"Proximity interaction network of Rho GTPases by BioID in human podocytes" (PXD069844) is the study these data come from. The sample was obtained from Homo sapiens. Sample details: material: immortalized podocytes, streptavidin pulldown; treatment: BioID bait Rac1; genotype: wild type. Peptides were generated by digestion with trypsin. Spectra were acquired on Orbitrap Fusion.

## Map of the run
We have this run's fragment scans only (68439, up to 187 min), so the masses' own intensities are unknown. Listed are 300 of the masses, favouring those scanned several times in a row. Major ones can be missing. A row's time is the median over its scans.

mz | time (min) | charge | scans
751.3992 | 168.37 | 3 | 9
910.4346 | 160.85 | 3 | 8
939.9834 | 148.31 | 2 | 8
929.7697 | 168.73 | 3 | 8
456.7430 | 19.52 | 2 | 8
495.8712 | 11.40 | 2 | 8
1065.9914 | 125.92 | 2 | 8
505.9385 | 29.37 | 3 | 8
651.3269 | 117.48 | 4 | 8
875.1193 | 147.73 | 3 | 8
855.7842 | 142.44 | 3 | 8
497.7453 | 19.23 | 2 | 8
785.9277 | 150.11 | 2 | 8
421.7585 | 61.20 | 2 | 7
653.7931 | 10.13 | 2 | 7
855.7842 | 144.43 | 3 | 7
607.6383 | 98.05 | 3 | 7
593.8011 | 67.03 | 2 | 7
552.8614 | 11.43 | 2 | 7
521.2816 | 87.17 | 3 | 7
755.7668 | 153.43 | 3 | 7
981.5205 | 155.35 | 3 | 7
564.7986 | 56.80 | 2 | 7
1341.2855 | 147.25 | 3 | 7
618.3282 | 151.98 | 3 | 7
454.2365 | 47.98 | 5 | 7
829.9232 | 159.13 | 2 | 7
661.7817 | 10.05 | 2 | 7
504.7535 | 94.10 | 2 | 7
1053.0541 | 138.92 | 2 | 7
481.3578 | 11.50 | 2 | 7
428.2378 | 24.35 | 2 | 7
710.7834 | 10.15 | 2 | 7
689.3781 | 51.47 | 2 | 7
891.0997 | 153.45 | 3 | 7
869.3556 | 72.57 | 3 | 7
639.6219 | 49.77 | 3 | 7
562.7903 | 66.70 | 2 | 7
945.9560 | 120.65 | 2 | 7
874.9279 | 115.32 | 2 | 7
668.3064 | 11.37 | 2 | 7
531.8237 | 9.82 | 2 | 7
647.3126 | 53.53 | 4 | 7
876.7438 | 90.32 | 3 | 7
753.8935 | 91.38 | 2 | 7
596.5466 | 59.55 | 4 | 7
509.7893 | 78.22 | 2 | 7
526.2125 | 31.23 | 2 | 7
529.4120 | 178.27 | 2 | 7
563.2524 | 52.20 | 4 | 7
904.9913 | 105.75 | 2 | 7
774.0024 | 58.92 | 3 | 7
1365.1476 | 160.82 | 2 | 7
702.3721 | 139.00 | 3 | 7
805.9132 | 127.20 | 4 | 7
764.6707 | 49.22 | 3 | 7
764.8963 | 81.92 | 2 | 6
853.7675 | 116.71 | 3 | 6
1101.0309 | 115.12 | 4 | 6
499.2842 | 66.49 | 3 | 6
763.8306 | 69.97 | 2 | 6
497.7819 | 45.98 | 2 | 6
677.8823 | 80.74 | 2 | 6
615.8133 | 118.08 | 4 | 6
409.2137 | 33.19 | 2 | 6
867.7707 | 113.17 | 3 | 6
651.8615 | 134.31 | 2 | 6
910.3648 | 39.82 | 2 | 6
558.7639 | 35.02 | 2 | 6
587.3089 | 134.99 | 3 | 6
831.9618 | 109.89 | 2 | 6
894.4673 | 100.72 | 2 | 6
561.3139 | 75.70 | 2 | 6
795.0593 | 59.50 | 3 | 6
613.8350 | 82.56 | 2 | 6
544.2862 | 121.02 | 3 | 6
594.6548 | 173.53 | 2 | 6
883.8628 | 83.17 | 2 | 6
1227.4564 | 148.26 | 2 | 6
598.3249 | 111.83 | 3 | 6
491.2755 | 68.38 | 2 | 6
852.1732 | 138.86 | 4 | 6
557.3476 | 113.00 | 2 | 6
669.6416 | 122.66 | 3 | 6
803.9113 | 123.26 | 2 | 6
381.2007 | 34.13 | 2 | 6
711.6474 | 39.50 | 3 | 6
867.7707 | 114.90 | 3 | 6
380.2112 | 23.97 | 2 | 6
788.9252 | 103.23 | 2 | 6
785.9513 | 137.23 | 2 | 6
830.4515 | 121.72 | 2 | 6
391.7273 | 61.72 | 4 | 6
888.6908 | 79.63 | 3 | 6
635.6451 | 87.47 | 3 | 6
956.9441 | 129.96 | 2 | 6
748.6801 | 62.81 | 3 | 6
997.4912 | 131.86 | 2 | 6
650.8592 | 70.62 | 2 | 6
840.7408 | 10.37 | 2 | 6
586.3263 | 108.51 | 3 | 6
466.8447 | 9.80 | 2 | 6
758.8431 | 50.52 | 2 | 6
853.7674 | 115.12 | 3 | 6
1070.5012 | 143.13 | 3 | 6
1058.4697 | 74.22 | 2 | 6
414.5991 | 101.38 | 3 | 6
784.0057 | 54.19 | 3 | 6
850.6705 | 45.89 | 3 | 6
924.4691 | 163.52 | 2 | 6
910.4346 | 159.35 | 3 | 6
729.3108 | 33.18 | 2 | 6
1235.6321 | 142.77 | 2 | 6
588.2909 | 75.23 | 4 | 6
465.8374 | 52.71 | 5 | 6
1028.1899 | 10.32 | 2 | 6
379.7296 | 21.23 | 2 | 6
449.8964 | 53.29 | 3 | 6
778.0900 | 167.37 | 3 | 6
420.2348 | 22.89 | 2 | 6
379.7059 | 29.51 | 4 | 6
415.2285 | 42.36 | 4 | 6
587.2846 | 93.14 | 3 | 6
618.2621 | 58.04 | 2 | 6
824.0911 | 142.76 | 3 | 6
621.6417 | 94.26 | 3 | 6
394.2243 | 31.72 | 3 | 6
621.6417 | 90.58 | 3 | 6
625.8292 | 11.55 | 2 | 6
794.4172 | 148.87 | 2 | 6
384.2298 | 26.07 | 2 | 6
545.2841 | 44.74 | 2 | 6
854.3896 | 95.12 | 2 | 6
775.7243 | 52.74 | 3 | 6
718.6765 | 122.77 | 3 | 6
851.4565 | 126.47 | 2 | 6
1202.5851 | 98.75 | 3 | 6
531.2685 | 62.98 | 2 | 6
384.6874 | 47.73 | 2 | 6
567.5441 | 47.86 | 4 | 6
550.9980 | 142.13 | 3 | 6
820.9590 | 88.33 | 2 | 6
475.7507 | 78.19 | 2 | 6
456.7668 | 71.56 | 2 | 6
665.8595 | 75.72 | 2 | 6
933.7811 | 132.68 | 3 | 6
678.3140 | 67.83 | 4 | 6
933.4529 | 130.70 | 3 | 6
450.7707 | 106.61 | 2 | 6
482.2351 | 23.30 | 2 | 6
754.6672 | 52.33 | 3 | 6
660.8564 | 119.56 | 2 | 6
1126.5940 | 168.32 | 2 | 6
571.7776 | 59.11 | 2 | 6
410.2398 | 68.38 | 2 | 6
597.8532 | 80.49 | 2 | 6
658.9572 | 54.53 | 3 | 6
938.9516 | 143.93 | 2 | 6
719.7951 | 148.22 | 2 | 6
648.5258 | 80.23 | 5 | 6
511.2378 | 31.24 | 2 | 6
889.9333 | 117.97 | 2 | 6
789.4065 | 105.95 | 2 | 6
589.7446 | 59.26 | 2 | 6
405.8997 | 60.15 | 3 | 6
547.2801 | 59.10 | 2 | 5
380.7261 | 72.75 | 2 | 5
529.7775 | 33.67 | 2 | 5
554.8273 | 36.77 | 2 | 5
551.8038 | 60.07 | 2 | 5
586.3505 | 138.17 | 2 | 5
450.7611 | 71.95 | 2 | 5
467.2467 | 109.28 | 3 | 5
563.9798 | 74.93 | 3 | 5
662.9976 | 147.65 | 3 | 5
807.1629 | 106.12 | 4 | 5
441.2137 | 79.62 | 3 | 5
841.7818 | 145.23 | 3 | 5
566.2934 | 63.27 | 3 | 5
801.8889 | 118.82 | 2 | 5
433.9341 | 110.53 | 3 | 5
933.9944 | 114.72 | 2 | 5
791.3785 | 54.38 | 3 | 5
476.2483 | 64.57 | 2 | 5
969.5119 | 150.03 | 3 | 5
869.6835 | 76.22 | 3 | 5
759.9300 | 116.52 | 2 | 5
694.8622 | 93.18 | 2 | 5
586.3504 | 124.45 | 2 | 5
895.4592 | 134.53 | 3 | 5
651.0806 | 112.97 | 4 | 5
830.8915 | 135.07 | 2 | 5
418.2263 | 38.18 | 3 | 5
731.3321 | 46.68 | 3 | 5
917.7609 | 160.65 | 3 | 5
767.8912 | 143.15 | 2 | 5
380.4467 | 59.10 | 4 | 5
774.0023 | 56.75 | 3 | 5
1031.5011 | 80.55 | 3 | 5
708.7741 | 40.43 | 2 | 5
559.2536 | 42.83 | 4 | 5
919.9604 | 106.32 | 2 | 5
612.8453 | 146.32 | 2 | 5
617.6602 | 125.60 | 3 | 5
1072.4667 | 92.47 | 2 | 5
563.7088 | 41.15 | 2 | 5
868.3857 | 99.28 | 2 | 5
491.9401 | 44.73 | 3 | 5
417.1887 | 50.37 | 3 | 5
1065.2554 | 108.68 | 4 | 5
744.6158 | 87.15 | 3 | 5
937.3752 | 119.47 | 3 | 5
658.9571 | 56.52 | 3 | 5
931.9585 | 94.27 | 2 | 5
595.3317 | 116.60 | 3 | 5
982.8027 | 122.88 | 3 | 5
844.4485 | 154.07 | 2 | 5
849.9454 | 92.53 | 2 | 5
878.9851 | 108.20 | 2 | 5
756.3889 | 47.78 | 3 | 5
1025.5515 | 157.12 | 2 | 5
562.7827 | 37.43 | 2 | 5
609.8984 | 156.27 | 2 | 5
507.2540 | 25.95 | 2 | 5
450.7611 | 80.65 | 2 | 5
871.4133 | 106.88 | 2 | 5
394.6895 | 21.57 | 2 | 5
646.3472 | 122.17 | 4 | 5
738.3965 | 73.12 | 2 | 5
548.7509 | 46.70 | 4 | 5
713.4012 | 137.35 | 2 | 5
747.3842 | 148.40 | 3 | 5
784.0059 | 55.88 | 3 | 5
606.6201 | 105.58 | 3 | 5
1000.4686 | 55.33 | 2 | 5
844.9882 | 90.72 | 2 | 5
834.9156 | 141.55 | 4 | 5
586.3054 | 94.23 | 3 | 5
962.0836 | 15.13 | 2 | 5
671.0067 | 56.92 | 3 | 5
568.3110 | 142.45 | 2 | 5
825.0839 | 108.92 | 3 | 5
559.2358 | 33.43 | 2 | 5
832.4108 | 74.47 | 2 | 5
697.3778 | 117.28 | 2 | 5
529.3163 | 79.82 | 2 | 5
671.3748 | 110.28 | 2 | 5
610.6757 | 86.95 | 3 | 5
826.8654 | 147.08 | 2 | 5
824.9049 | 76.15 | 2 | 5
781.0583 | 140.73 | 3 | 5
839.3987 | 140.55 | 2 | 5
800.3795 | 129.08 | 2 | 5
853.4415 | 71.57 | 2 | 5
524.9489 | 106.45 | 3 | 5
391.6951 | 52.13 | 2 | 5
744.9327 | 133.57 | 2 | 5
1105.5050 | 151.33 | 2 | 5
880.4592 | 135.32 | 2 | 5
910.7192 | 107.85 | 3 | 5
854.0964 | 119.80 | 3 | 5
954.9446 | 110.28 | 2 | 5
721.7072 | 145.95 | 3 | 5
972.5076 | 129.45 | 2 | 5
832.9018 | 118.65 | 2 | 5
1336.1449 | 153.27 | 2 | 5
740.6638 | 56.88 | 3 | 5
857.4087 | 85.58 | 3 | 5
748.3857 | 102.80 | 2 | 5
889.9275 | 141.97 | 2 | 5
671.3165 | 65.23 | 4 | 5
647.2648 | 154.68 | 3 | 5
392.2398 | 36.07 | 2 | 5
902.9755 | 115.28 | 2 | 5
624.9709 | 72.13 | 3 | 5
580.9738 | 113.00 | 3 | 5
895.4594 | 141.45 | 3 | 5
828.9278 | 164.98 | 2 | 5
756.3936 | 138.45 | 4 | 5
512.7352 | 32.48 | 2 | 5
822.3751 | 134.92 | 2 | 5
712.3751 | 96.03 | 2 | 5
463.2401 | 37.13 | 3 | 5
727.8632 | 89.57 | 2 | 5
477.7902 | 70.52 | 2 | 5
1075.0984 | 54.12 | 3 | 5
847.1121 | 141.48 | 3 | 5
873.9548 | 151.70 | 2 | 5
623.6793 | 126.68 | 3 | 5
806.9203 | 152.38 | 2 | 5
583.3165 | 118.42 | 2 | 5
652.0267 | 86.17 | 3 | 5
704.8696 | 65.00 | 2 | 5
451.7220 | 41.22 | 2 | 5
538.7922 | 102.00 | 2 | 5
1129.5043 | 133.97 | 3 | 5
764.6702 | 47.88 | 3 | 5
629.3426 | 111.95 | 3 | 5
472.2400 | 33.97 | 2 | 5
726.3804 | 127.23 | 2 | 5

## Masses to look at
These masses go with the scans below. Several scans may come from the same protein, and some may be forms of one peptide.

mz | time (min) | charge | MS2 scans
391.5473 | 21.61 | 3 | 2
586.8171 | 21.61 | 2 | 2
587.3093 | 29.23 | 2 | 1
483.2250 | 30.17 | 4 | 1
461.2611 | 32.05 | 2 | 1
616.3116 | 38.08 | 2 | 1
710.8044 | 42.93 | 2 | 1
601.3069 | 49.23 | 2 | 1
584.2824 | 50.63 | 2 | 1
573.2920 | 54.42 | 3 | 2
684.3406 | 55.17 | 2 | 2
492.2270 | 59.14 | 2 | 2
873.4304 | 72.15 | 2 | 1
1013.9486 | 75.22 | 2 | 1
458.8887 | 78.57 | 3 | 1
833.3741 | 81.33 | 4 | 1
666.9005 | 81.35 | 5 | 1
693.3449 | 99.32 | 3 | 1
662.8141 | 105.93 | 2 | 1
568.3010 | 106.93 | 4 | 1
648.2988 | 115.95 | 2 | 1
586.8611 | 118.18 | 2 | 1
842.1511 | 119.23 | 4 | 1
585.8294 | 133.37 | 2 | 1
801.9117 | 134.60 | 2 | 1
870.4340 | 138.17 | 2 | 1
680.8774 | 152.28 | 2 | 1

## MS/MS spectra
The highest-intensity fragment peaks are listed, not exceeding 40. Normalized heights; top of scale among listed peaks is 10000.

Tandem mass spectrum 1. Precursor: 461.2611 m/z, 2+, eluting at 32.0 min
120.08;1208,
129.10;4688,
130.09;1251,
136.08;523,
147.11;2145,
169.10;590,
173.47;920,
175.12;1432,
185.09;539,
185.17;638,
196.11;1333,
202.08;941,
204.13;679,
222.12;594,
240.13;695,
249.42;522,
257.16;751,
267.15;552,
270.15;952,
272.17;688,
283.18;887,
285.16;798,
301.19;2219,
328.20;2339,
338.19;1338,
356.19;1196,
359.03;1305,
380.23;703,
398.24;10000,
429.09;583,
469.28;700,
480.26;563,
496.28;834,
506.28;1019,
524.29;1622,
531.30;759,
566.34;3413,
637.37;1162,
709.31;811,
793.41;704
Peak labels: y1 +K at 147.11 | y2 +G at 204.13 | y3 +P at 301.19 | y4 +P at 398.24 | y5 +A at 469.28 | y6 +P at 566.34 | y7 +A at 637.37 | b3 +(fo)-KGA at 285.16 | b4 +A at 356.19 | b6 +PA at 524.29 | y1-NH3 at 130.09 | y3-H2O at 283.18 | y4-H2O at 380.23 | b2-H2O at 196.11 | b3-H2O at 267.15 | b4-H2O at 338.19 | b6-H2O at 506.28 | a1 at 129.10 | a3 at 257.16 | a4 at 328.20 | int(AP) at 169.10 | int(AAP) at 240.13
Shortlist:
* (fo)-KGAAPAPPGK (80%)
Protein: Treacle protein (TCOF1, Q13428), if the peptide is right

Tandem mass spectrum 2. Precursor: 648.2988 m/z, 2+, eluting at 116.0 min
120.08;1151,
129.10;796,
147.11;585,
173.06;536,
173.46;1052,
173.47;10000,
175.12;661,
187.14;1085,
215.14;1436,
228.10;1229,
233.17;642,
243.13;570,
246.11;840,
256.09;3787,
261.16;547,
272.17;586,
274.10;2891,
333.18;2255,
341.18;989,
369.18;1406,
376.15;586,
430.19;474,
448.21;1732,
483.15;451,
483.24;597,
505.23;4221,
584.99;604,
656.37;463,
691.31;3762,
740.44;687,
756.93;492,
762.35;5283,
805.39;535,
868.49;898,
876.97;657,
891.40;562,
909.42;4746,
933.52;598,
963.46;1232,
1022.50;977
Peak labels: y1 +K at 147.11 | y3 +GE at 333.18 | y4 +N(deam) at 448.21 | y5 +G at 505.23 | y6 +W at 691.31 | y7 +A at 762.35 | y8 +F at 909.42 | y9 +L at 1022.50 | b2 +DG at 173.06 | b3 +T at 274.10 | y1-H2O at 129.10 | y8-H2O at 891.40 | b3-H2O at 256.09 | b4-H2O at 369.18 | a3 at 246.11 | int(TL-CO) at 187.14 | int(TL) at 215.14 | int(LF-CO) at 233.17 | int(LF) at 261.16 | immonium F at 120.08
Shortlist:
* DGTLFAWGN(deam)GEK (99%)
Protein: Eukaryotic translation initiation factor 2A (EIF2A, Q9BY44)

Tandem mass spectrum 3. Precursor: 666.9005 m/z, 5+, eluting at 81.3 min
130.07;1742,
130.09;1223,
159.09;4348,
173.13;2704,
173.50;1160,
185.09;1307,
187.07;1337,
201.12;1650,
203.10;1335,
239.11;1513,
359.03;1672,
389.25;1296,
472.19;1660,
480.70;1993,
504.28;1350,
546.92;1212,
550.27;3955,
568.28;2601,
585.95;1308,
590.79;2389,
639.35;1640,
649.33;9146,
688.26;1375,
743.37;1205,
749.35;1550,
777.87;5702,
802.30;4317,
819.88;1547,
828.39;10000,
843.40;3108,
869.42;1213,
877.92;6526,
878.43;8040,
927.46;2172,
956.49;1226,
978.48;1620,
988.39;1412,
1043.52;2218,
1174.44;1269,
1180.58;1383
Peak labels: y3 +LTR at 389.25 | y4 +D at 504.28 | y7 +SHD at 843.40 | y8 +I at 956.49 | y9 +S at 1043.52 | y10 +H at 1180.58 | y10++ at 590.79 | y14++ at 777.87 | y15++ +T at 828.39 | y16++ +V at 877.92 | y17++ +V at 927.46 | b6 at 688.26 | b7 +N at 802.30 | b10 +WGE at 1174.44 | y15-NH3++ at 819.88 | y16-NH3++ at 869.42 | int(TV-CO) at 173.13 | int(TT-H2O) at 185.09 | int(GE) at 187.07 | int(TV) at 201.12 | int(TT) at 203.10 | immonium W at 159.09 | y16++ 13C at 878.43
Shortlist:
* GDERDDNWGETTTVVTGTSEHSISHDDLTR (99%)
Protein: Vang-like protein 2 (VANGL2, Q9ULK5)

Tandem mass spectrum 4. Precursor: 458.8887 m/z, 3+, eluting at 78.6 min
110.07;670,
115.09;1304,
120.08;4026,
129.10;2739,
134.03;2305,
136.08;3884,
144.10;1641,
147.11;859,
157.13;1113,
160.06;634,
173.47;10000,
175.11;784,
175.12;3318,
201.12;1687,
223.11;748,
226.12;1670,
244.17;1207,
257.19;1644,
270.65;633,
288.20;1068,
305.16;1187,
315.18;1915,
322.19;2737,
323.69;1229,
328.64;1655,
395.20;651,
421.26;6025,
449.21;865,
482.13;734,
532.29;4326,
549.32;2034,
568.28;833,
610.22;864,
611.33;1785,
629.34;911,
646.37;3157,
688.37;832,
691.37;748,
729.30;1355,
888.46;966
Peak labels: y1 +R at 175.12 | y2 +F at 322.19 | y3 +V at 421.26 | y4 +Q at 549.32 | y5 +P at 646.37 | y5++ at 323.69 | b4 at 568.28 | b5 +C(cm) at 729.30 | y2-NH3 at 305.16 | y4-NH3 at 532.29 | y5-NH3 at 629.34 | y5-NH3++ at 315.18 | int(PQ) at 226.12 | immonium F at 120.08 | immonium Y at 136.08
Shortlist:
* FKEYC(cm)PQVFR (99%)
Protein: Phosphatidylinositol 5-phosphate 4-kinase type-2 gamma (PIP4K2C, Q8TBX8)

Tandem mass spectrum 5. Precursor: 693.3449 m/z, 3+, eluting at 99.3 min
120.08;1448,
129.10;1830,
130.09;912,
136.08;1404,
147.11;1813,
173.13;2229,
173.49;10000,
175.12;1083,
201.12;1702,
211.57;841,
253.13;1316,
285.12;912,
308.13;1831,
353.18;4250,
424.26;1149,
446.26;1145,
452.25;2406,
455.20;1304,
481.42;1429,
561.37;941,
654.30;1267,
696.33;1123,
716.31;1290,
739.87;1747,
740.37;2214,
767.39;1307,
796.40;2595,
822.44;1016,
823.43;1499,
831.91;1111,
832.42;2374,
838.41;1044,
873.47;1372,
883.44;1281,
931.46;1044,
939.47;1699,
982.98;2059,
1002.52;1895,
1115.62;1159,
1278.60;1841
Peak labels: y1 +K at 147.11 | y2 +C(cm) at 308.13 | y3 +F at 455.20 | y5 +AQ at 654.30 | y6 +L at 767.39 | y7 +A at 838.41 | y8 +T at 939.47 | y11 +SDH at 1278.60 | y12++ +I at 696.33 | y13++ +S at 739.87 | y14++ +I at 796.40 | y15++ +A at 831.91 | y18++ +SNT at 982.98 | b2 +IS at 201.12 | b10 at 1002.52 | y1-H2O at 129.10 | y1-NH3 at 130.09 | a2 at 173.13 | immonium F at 120.08 | y13++ 13C at 740.37
Shortlist:
* ISNTAISISDHTALAQFC(cm)K (99%)
Protein: Trifunctional purine biosynthetic protein adenosine-3 (GART, P22102)

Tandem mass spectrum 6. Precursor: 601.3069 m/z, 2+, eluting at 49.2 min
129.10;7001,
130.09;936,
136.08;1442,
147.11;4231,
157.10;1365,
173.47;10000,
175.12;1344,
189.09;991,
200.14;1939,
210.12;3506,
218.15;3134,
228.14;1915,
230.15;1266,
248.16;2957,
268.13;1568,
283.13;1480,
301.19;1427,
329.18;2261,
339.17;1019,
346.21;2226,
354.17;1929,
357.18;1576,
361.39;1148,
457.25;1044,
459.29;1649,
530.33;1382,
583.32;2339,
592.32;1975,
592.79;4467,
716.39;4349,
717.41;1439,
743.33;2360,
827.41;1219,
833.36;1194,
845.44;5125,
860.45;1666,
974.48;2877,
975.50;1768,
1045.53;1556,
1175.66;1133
Peak labels: y1 +K at 147.11 | y2 +A at 218.15 | y3 +Q at 346.21 | y4 +L at 459.29 | y5 +A at 530.33 | y6++ +A at 301.19 | y7 +D at 716.39 | y8 +E at 845.44 | y9 +E at 974.48 | y10 +A at 1045.53 | b1 +(fo)-K at 157.10 | b2 +A at 228.14 | b3 +E at 357.18 | b7 at 743.33 | y1-NH3 at 130.09 | y8-H2O at 827.41 | b2-H2O at 210.12 | b3-H2O at 339.17 | a1 at 129.10 | a2 at 200.14 | a3 at 329.18 | p-NH3++ at 592.79
Shortlist:
* (fo)-KAEEDAALQAK (90%)
Protein: Treacle protein (TCOF1, Q13428)

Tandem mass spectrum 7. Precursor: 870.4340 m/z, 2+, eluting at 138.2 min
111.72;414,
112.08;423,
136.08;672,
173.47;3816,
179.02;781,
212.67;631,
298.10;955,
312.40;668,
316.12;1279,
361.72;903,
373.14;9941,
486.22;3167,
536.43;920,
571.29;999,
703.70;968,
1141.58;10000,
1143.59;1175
Peak labels: y9 at 1141.58 | y9++ at 571.29 | b3 +(fo)-ESA at 316.12 | b4 +G at 373.14 | b5 +L at 486.22 | b3-H2O at 298.10
Shortlist:
* (fo)-ESAGLIPSPELQEWR (40%)
Protein: 55 kDa erythrocyte membrane protein (MPP1, Q00013), if the peptide is right

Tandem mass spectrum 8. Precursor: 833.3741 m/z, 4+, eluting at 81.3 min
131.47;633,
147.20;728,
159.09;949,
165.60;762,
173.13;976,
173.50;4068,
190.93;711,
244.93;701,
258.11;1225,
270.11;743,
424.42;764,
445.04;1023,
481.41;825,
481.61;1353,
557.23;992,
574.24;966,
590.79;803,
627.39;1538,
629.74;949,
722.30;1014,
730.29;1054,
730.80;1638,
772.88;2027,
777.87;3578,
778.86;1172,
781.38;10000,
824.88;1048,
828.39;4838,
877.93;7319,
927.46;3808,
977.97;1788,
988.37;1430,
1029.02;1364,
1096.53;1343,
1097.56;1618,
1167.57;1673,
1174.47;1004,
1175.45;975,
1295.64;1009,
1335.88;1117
Same neutral mass as scan 3, at another charge and at about the same time. The peaks in common include that scan's b10, y10++, y14++, y15++, y16++ and y17++.
Peak labels: y10++ at 590.79 | y14++ at 777.87 | y15++ +T at 828.39 | y16++ +V at 877.93 | y17++ +V at 927.46 | y18++ +T at 977.97 | b8 at 988.37 | b10 +GE at 1174.47 | b11-NH3++ at 629.74 | b13-H2O++ at 730.29 | b13-NH3++ at 730.80 | immonium W at 159.09
Shortlist:
* GDERDDNWGETTTVVTGTSEHSISHDDLTR (60%)
Protein: Vang-like protein 2 (VANGL2, Q9ULK5), if the peptide is right

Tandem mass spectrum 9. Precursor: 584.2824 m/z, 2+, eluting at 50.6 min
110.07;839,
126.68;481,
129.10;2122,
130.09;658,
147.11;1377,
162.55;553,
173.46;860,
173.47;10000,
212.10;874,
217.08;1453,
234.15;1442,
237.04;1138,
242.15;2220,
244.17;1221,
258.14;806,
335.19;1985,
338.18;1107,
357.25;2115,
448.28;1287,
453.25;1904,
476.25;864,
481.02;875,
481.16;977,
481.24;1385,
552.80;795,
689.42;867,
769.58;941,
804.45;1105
Peak labels: y1 +K at 147.11 | y2 +S at 234.15 | y3 +T at 335.19 | y4 +I at 448.28 | y6 +QI at 689.42 | y7 +D at 804.45 | y8++ +M(ox) at 476.25 | b2 +TD at 217.08 | y1-H2O at 129.10 | y1-NH3 at 130.09
Shortlist:
* TDM(ox)DQIITSK (99%)
Protein: Protein Niban 2 (NIBAN2, Q96TA1)

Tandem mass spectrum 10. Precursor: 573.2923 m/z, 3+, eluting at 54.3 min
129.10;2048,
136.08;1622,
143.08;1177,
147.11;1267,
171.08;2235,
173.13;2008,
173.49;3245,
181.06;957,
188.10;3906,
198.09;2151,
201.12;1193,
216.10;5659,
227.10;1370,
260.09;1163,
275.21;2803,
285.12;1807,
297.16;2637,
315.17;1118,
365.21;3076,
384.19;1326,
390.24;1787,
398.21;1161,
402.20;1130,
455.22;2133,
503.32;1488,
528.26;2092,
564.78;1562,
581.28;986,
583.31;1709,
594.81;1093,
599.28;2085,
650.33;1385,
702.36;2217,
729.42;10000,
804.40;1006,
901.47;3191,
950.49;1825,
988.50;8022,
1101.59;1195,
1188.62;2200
Peak labels: y1 +K at 147.11 | y2 +K at 275.21 | y3 +D at 390.24 | y4 +I at 503.32 | y6 +PE at 729.42 | y6++ at 365.21 | y8 +GD at 901.47 | y9 +S at 988.50 | y10 +I at 1101.59 | y11 +S at 1188.62 | y11++ at 594.81 | y13++ +SQ at 702.36 | b2 +NT at 216.10 | b3 +V at 315.17 | b4 +S at 402.20 | y1-H2O at 129.10 | y12-NH3++ at 650.33 | b2-H2O at 198.09 | b3-H2O at 297.16 | b4-H2O at 384.19 | b6-H2O at 599.28 | a2 at 188.10 | int(TV-CO) at 173.13 | int(TV) at 201.12 | int(PE) at 227.10 | int(SGD) at 260.09 | int(DPEI) at 455.22 | int(PEIDK) at 583.31
Shortlist:
* NTVSQSISGDPEIDKK (99%)
Protein: Eukaryotic translation initiation factor 2A (EIF2A, Q9BY44)

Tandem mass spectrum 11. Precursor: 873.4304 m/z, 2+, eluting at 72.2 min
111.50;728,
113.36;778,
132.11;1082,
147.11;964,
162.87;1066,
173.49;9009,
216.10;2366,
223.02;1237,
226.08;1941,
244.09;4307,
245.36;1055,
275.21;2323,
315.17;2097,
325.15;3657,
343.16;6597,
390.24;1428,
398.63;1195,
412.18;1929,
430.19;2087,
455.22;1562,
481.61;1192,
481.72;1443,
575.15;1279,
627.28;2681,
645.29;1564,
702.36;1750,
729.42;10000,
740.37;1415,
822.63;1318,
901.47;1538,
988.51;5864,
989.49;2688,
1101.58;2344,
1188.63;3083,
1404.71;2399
Relative to scan 10, the neutral mass is about 27.99 Da heavier. Recurring here: scan 10's y2, y3, y6, y8, y9, y10, y11 and y13++. Moved by the same mass: that scan's b2 to 244.09, b3 to 343.16, b4 to 430.19.
Peak labels: y1 +K at 147.11 | y2 +K at 275.21 | y3 +D at 390.24 | y6 +PEI at 729.42 | y8 +GD at 901.47 | y9 +S at 988.51 | y10 +I at 1101.58 | y11 +S at 1188.63 | y13++ +SQ at 702.36 | b2 +(fo)-NT at 244.09 | b3 +V at 343.16 | b4 +S at 430.19 | b6 +QS at 645.29 | b2-H2O at 226.08 | b3-H2O at 325.15 | b4-H2O at 412.18 | b6-H2O at 627.28 | b7-H2O at 740.37 | a2 at 216.10 | a3 at 315.17 | int(DPEI) at 455.22
Shortlist:
* (fo)-NTVSQSISGDPEIDKK (90%)
Protein: Eukaryotic translation initiation factor 2A (EIF2A, Q9BY44)

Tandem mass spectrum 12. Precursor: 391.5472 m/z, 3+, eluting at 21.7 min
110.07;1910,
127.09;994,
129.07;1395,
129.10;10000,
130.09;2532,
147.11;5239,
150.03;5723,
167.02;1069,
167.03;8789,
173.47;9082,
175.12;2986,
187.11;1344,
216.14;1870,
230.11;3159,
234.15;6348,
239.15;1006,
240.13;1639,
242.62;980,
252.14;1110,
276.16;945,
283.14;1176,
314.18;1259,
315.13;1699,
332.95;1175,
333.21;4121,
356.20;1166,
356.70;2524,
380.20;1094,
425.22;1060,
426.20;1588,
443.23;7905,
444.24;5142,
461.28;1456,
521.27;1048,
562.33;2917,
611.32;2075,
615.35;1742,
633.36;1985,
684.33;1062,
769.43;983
Peak labels: y1 +K at 147.11 | y2 +S at 234.15 | y3 +V at 333.21 | y4 +Q at 461.28 | y5 +T at 562.33 | y6 +A at 633.36 | b4 at 443.23 | b6 +PA at 611.32 | y1-H2O at 129.10 | y1-NH3 at 130.09 | y2-H2O at 216.14 | y4-NH3 at 444.24 | y6-H2O at 615.35 | y8-H2O at 769.43 | b2-H2O at 239.15 | b2-NH3 at 240.13 | b4-H2O at 425.22 | b4-NH3 at 426.20 | int(VS) at 187.11 | int(TQ) at 230.11 | int(QEG) at 315.13
Shortlist:
* KQEGPATQVSK (99%)
Protein: Treacle protein (TCOF1, Q13428)

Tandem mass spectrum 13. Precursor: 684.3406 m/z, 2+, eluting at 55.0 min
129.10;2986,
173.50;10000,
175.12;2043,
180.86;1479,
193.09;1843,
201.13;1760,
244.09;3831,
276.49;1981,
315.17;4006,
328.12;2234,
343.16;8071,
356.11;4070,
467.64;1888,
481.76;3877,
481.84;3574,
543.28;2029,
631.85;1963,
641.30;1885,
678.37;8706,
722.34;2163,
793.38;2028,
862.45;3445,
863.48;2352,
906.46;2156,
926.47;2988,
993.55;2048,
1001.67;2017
Peak labels: y1 +R at 175.12 | y6 at 678.37 | y8 +TM(ox) at 926.47 | b2 +(fo)-TN at 244.09 | b3 +V at 343.16 | b5 +VT at 543.28 | a3 at 315.17
Shortlist:
* (fo)-TNVVTM(ox)PTAHPR (80%)
* T(fo)NVVTM(ox)PTAHPR (5%)
The fragments leave the site open.
Protein: Treacle protein (TCOF1, Q13428)

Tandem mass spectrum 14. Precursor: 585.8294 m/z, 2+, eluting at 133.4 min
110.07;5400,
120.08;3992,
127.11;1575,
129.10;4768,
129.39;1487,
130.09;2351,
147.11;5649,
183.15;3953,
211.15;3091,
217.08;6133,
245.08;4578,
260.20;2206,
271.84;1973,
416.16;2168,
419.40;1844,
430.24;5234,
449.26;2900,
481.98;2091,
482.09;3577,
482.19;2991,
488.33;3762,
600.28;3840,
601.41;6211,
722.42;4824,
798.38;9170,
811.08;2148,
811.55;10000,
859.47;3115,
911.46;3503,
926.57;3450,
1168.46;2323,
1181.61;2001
Peak labels: y1 +K at 147.11 | y2 +L at 260.20 | y6 at 722.42 | y7 +H at 859.47 | y7++ at 430.24 | b4 at 449.26 | b7 +SFD at 798.38 | b8 +L at 911.46 | y1-H2O at 129.10 | y1-NH3 at 130.09 | immonium H at 110.07 | immonium F at 120.08
Shortlist:
* (fo)-GLLHSFDLLK (60%)
Protein: Eukaryotic translation initiation factor 2A (EIF2A, Q9BY44), if the peptide is right

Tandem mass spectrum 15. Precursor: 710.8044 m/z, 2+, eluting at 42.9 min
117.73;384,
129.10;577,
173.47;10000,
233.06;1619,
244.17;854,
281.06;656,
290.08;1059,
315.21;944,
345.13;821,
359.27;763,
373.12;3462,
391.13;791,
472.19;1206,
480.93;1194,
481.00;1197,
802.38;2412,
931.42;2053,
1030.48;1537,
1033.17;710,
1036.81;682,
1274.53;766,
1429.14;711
Peak labels: y2 +PK at 244.17 | y8 at 802.38 | y9 +E at 931.42 | y10 +V at 1030.48 | b2 +(fo)-GM(ox) at 233.06 | b3 +G at 290.08 | b4 +T at 391.13 | b13 at 1274.53 | y1-H2O at 129.10 | b4-H2O at 373.12 | b5-H2O at 472.19
Shortlist:
* (fo)-GM(ox)GTVEGGDQSNPK (40%)
Protein: Treacle protein (TCOF1, Q13428), if the peptide is right

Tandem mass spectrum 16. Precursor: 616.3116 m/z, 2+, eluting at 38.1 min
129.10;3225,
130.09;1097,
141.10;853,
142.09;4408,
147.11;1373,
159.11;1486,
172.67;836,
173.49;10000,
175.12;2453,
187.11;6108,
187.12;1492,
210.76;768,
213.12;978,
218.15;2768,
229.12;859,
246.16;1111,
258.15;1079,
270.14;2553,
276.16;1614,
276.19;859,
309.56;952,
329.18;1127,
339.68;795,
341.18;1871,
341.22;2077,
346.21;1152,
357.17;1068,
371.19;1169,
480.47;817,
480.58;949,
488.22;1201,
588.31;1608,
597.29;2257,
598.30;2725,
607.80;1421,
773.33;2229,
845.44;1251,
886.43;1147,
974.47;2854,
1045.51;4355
Compared with scan 6, this peptide measures about 30.01 Da heavier. Recurring here: scan 6's y1, y2, y3, y8, y9 and y10. Shifted by that mass: that scan's b2 to 258.15, b7 to 773.33.
Peak labels: y1 +K at 147.11 | y2 +A at 218.15 | y3 +Q at 346.21 | y8 at 845.44 | y9 +E at 974.47 | y10 +A at 1045.51 | b2 +K(cm)A at 258.15 | b7 at 773.33 | b8 +L at 886.43 | y1-H2O at 129.10 | y1-NH3 at 130.09 | y3-NH3 at 329.18 | a1 at 159.11 | p-NH3++ at 607.80 | int(DAAL) at 371.19
Shortlist:
* K(cm)AEEDAALQAK (75%)
Protein: Treacle protein (TCOF1, Q13428), if the peptide is right

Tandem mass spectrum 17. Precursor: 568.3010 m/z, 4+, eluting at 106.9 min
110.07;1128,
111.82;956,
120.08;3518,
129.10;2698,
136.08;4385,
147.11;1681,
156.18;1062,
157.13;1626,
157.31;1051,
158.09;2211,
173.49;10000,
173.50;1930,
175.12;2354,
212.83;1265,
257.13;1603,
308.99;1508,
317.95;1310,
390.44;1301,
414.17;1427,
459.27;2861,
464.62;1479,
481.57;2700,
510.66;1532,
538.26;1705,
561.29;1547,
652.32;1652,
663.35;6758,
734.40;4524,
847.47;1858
Peak labels: y1 +R at 175.12 | y4 +GNL at 459.27 | y6 +GF at 663.35 | y7 +A at 734.40 | y8 +L at 847.47 | b3 +NAA at 257.13 | a2 at 158.09 | int(YYS) at 414.17 | immonium H at 110.07 | immonium F at 120.08 | immonium Y at 136.08
Shortlist:
* NAAYYSPHGHILVLAGFGNLR (90%)
Protein: Eukaryotic translation initiation factor 2A (EIF2A, Q9BY44)

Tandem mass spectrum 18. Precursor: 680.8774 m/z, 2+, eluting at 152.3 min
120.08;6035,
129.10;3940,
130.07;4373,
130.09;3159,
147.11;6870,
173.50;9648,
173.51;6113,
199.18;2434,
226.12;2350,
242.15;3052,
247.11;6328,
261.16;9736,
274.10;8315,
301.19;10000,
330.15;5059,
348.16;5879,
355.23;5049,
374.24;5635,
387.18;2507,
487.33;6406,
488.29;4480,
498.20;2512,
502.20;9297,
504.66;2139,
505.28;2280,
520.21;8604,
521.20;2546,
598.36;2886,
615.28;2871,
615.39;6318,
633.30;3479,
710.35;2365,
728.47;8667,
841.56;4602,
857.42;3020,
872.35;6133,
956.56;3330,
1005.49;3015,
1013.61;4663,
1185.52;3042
Peak labels: y1 +K at 147.11 | y2 +N at 261.16 | y3 +I at 374.24 | y4 +I at 487.33 | y5 +Q at 615.39 | y6 +I at 728.47 | y7 +I at 841.56 | y8 +D at 956.56 | y9 +G at 1013.61 | b2 +(fo)-FA at 247.11 | b3 +T at 348.16 | b5 +GD at 520.21 | b6 +I at 633.30 | y1-H2O at 129.10 | y1-NH3 at 130.09 | y5-NH3 at 598.36 | b3-H2O at 330.15 | b5-H2O at 502.20 | b6-H2O at 615.28 | b8-NH3 at 857.42 | int(TGD) at 274.10 | int(IIQ) at 355.23 | immonium F at 120.08
Shortlist:
* (fo)-FATGDIIQIINK (85%)
Protein: 55 kDa erythrocyte membrane protein (MPP1, Q00013)

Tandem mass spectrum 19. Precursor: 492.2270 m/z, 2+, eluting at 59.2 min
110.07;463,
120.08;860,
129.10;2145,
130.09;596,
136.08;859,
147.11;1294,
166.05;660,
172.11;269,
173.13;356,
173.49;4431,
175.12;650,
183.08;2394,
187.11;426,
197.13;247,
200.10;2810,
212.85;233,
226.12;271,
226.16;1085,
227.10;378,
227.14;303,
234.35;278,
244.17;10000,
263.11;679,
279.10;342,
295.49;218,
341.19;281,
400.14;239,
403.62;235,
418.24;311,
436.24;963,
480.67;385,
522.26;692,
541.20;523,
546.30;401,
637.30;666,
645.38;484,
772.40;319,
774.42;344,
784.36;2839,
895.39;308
Peak labels: y1 +K at 147.11 | y2 +P at 244.17 | y4 +YD at 522.26 | y5 +D at 637.30 | y6 +F at 784.36 | b2 +AQ at 200.10 | y1-H2O at 129.10 | y1-NH3 at 130.09 | y2-H2O at 226.16 | y2-NH3 at 227.14 | y3-H2O at 341.19 | y7-NH3 at 895.39 | b2-NH3 at 183.08 | a2 at 172.11 | int(FD) at 263.11 | int(DY) at 279.10 | int(FDYD) at 541.20 | immonium F at 120.08 | immonium Y at 136.08
Shortlist:
* AQFDYDPK (99%)
Protein: 55 kDa erythrocyte membrane protein (MPP1, Q00013)

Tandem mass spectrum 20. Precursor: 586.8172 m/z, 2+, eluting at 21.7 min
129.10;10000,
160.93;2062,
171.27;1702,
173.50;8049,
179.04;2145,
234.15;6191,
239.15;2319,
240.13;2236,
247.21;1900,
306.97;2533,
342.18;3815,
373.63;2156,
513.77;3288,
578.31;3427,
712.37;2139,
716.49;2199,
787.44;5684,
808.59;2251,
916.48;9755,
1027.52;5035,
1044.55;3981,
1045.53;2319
Peak labels: y2 +SK at 234.15 | y8 at 787.44 | y9 +E at 916.48 | y10 +Q at 1044.55 | b7 at 712.37 | b10++ +QVS at 513.77 | y1-H2O at 129.10 | y10-NH3 at 1027.52 | b2-H2O at 239.15 | b2-NH3 at 240.13 | p-NH3++ at 578.31
Shortlist:
* KQEGPATQVSK (99%)
Protein: Treacle protein (TCOF1, Q13428)

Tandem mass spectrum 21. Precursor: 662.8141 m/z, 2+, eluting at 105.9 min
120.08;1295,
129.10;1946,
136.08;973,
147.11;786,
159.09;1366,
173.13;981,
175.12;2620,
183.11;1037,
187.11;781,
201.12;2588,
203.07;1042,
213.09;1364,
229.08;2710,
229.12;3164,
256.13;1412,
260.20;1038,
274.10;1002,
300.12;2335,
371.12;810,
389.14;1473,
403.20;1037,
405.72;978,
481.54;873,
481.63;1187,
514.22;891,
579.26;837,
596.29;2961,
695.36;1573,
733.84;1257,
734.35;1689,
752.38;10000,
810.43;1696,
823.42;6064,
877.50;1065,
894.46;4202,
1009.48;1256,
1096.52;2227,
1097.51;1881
Peak labels: y1 +R at 175.12 | y4 +FC(cm)I at 596.29 | y5 +V at 695.36 | y6 +G at 752.38 | y7 +A at 823.42 | y8 +A at 894.46 | y9 +D at 1009.48 | y10 +S at 1096.52 | b2 +LD at 229.12 | y4-NH3 at 579.26 | a2 at 201.12 | int(DS) at 203.07 | int(SDA) at 274.10 | int(DSDA) at 389.14 | immonium F at 120.08
Shortlist:
* LDSDAAGVFC(cm)IR (99%)
Protein: DNA-directed RNA polymerase I subunit RPA43 (POLR1F, Q3B726)

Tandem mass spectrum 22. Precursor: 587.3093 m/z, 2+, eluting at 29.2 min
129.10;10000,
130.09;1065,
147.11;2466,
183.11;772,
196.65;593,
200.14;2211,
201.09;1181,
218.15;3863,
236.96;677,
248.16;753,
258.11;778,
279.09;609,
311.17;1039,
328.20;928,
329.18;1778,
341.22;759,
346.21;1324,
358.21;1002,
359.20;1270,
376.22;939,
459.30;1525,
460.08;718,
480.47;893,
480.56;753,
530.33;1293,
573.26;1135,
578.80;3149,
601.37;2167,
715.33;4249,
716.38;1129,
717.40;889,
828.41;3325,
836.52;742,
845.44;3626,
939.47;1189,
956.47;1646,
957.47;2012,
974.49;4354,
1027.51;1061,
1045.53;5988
Against scan 6, this peptide measures about 28.00 Da lighter. Shared peaks include scan 6's y2, y3, y4, y5, y7, y8, y9 and y10. Shifted by that mass: that scan's b2 to 200.14, b3 to 329.18, b7 to 715.33.
Peak labels: y1 +K at 147.11 | y2 +A at 218.15 | y3 +Q at 346.21 | y4 +L at 459.30 | y5 +A at 530.33 | y6 +A at 601.37 | y7 +D at 716.38 | y8 +E at 845.44 | y9 +E at 974.49 | y10 +A at 1045.53 | b2 +KA at 200.14 | b3 +E at 329.18 | b5 +ED at 573.26 | b7 +AA at 715.33 | b8 +L at 828.41 | b9 +Q at 956.47 | b10 +A at 1027.51 | y1-H2O at 129.10 | y1-NH3 at 130.09 | y3-H2O at 328.20 | b2-NH3 at 183.11 | b3-H2O at 311.17 | p-NH3++ at 578.80 | int(AE) at 201.09
Shortlist:
* KAEEDAALQAK (99%)
Protein: Treacle protein (TCOF1, Q13428)

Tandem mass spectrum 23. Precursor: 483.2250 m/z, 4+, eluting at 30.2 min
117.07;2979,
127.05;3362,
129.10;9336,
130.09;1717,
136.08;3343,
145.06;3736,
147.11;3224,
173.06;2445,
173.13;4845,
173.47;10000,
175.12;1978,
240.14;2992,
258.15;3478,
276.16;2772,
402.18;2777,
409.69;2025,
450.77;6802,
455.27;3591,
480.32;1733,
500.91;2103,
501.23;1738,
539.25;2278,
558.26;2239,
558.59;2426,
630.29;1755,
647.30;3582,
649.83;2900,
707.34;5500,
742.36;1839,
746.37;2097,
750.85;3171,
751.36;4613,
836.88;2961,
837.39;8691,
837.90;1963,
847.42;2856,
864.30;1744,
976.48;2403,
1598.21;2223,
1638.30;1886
Peak labels: y1 +K at 147.11 | y2 +E at 276.16 | y5 +NQE at 647.30 | y6 +V at 746.37 | y7 +T at 847.42 | y11++ at 649.83 | y12++ +D at 707.34 | y13++ +S at 750.85 | y13+++ at 500.91 | y14+++ +D at 539.25 | y15++ +G at 836.88 | y15+++ at 558.26 | b2 +GS at 145.06 | b3 +L at 258.15 | y1-H2O at 129.10 | y1-NH3 at 130.09 | b2-H2O at 127.05 | b3-H2O at 240.14 | a2 at 117.07 | int(GD) at 173.06 | y13++ 13C at 751.36
Shortlist:
* GSLGDSDGKHETVNQEEK (99%)
Protein: Ephrin-B1 (EFNB1, P98172)

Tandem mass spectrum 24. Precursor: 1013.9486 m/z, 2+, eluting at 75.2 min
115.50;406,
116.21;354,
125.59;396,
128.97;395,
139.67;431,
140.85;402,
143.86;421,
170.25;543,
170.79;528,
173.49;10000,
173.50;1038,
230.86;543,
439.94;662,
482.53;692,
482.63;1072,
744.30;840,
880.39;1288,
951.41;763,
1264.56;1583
Peak labels: y8 at 880.39 | y9 +A at 951.41 | y12 +PSE at 1264.56
Shortlist:
* VASM(ox)AQSAPSEAPSC(cm)SPFGK as its M+1 isotope (60%)
Protein: 55 kDa erythrocyte membrane protein (MPP1, Q00013), if the peptide is right

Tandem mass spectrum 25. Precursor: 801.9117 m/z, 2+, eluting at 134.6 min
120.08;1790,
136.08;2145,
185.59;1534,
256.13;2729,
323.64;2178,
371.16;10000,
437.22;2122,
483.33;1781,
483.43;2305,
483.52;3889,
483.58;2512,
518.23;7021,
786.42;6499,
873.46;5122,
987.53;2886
Peak labels: y7 at 786.42 | y8 +S at 873.46 | b2 +(fo)-IN at 256.13 | b3 +D at 371.16 | b4 +F at 518.23 | immonium F at 120.08 | immonium Y at 136.08
Shortlist:
* (fo)-INDFVLSPGPQPYK (40%)
Protein: Eukaryotic translation initiation factor 2A (EIF2A, Q9BY44), if the peptide is right

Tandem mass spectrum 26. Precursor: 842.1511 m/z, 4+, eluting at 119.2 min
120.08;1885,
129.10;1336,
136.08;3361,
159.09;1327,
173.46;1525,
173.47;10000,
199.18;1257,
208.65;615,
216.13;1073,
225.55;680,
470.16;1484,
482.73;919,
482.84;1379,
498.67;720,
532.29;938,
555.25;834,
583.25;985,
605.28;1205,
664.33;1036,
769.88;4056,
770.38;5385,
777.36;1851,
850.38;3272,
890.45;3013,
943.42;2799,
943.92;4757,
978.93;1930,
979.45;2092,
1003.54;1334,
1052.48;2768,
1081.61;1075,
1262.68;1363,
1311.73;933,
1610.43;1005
Peak labels: y5 at 605.28 | y7 +TA at 777.36 | y8 +L at 890.45 | y9 +I at 1003.54 | y14++ at 769.88 | y15++ +C(cm) at 850.38 | y16++ +W at 943.42 | y17++ +A at 978.93 | y18++ +F at 1052.48 | b12 at 1262.68 | b11-H2O at 1081.61 | a2 at 199.18 | immonium F at 120.08 | immonium Y at 136.08 | immonium W at 159.09 | y14++ 13C at 770.38 | y16++ 13C at 943.92
Shortlist:
* LISKPVASDSTYFAWC(cm)PDGEHILTATC(cm)APR (90%)
Protein: Eukaryotic translation initiation factor 2A (EIF2A, Q9BY44)

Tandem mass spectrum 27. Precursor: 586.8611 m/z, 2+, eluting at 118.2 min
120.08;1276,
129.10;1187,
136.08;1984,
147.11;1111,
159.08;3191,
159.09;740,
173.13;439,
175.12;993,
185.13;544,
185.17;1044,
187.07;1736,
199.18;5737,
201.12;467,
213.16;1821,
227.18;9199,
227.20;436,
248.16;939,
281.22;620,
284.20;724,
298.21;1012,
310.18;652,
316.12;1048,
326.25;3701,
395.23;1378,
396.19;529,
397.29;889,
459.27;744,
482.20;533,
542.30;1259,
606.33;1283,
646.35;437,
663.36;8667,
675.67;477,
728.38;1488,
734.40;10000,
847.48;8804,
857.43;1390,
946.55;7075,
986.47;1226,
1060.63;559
Relative to scan 17, this peptide measures about 1097.47 Da lighter. Recurring here: that scan's y1, y4, y6, y7 and y8.
Peak labels: y1 +R at 175.12 | y4 +GNL at 459.27 | y5 +F at 606.33 | y6 +G at 663.36 | y7 +A at 734.40 | y8 +L at 847.48 | y9 +V at 946.55 | b2 +IL at 227.18 | b3 +V at 326.25 | a2 at 199.18 | int(LA) at 185.13 | int(LV-CO) at 185.17 | int(LV) at 213.16 | int(VLA) at 284.20 | int(LVLA) at 397.29 | immonium F at 120.08
Shortlist:
* ILVLAGFGNLR (99%)
Protein: Eukaryotic translation initiation factor 2A (EIF2A, Q9BY44)

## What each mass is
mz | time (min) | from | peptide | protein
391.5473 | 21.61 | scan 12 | KQEGPATQVSK | TCOF1
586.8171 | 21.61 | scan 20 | KQEGPATQVSK | TCOF1
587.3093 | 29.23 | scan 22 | KAEEDAALQAK | TCOF1
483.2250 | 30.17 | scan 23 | GSLGDSDGKHETVNQEEK | EFNB1
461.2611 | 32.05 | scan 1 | (fo)-KGAAPAPPGK (uncertain) | TCOF1, if the peptide is right
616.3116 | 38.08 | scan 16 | K(cm)AEEDAALQAK (uncertain) | TCOF1, if the peptide is right
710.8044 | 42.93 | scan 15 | (fo)-GM(ox)GTVEGGDQSNPK (only a guess) | TCOF1, if the peptide is right
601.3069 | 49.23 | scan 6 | (fo)-KAEEDAALQAK | TCOF1
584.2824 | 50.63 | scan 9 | TDM(ox)DQIITSK | NIBAN2
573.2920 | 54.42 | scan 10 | NTVSQSISGDPEIDKK | EIF2A
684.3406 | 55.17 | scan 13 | (fo)-TNVVTM(ox)PTAHPR (site uncertain) | TCOF1
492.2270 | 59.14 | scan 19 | AQFDYDPK | MPP1
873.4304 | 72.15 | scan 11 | (fo)-NTVSQSISGDPEIDKK | EIF2A
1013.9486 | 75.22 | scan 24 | VASM(ox)AQSAPSEAPSC(cm)SPFGK as its M+1 isotope (uncertain) | MPP1, if the peptide is right
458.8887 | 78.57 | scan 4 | FKEYC(cm)PQVFR | PIP4K2C
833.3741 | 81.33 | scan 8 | GDERDDNWGETTTVVTGTSEHSISHDDLTR (uncertain) | VANGL2, if the peptide is right
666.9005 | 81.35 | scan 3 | GDERDDNWGETTTVVTGTSEHSISHDDLTR | VANGL2
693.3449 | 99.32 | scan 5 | ISNTAISISDHTALAQFC(cm)K | GART
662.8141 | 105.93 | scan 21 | LDSDAAGVFC(cm)IR | POLR1F
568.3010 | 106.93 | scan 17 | NAAYYSPHGHILVLAGFGNLR | EIF2A
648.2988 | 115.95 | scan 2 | DGTLFAWGN(deam)GEK | EIF2A
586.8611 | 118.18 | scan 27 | ILVLAGFGNLR | EIF2A
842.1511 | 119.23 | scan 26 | LISKPVASDSTYFAWC(cm)PDGEHILTATC(cm)APR | EIF2A
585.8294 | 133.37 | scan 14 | (fo)-GLLHSFDLLK (uncertain) | EIF2A, if the peptide is right
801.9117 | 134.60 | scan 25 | (fo)-INDFVLSPGPQPYK (only a guess) | EIF2A, if the peptide is right
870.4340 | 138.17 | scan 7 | (fo)-ESAGLIPSPELQEWR (only a guess) | MPP1, if the peptide is right
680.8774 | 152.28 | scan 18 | (fo)-FATGDIIQIINK | MPP1

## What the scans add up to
- Scans 2, 10, 11, 17, 26 and 27: 5 peptides of Eukaryotic translation initiation factor 2A (EIF2A, Q9BY44). These scans cover residues 47-58, 318-338, 351-380 and 521-536 of its 585 residues. Scans 14 and 25 may belong here too.
- Scans 6, 12, 13, 20 and 22: 3 peptides of Treacle protein (TCOF1, Q13428). These scans cover residues 64-74, 1019-1030 and 1054-1064 of its 1488 residues. Scans 1, 15 and 16 may belong here too.
- Scans 18 and 19: 2 peptides of 55 kDa erythrocyte membrane protein (MPP1, Q00013). These scans cover residues 165-172 and 186-197 of its 466 residues. Scans 7 and 24 may belong here too.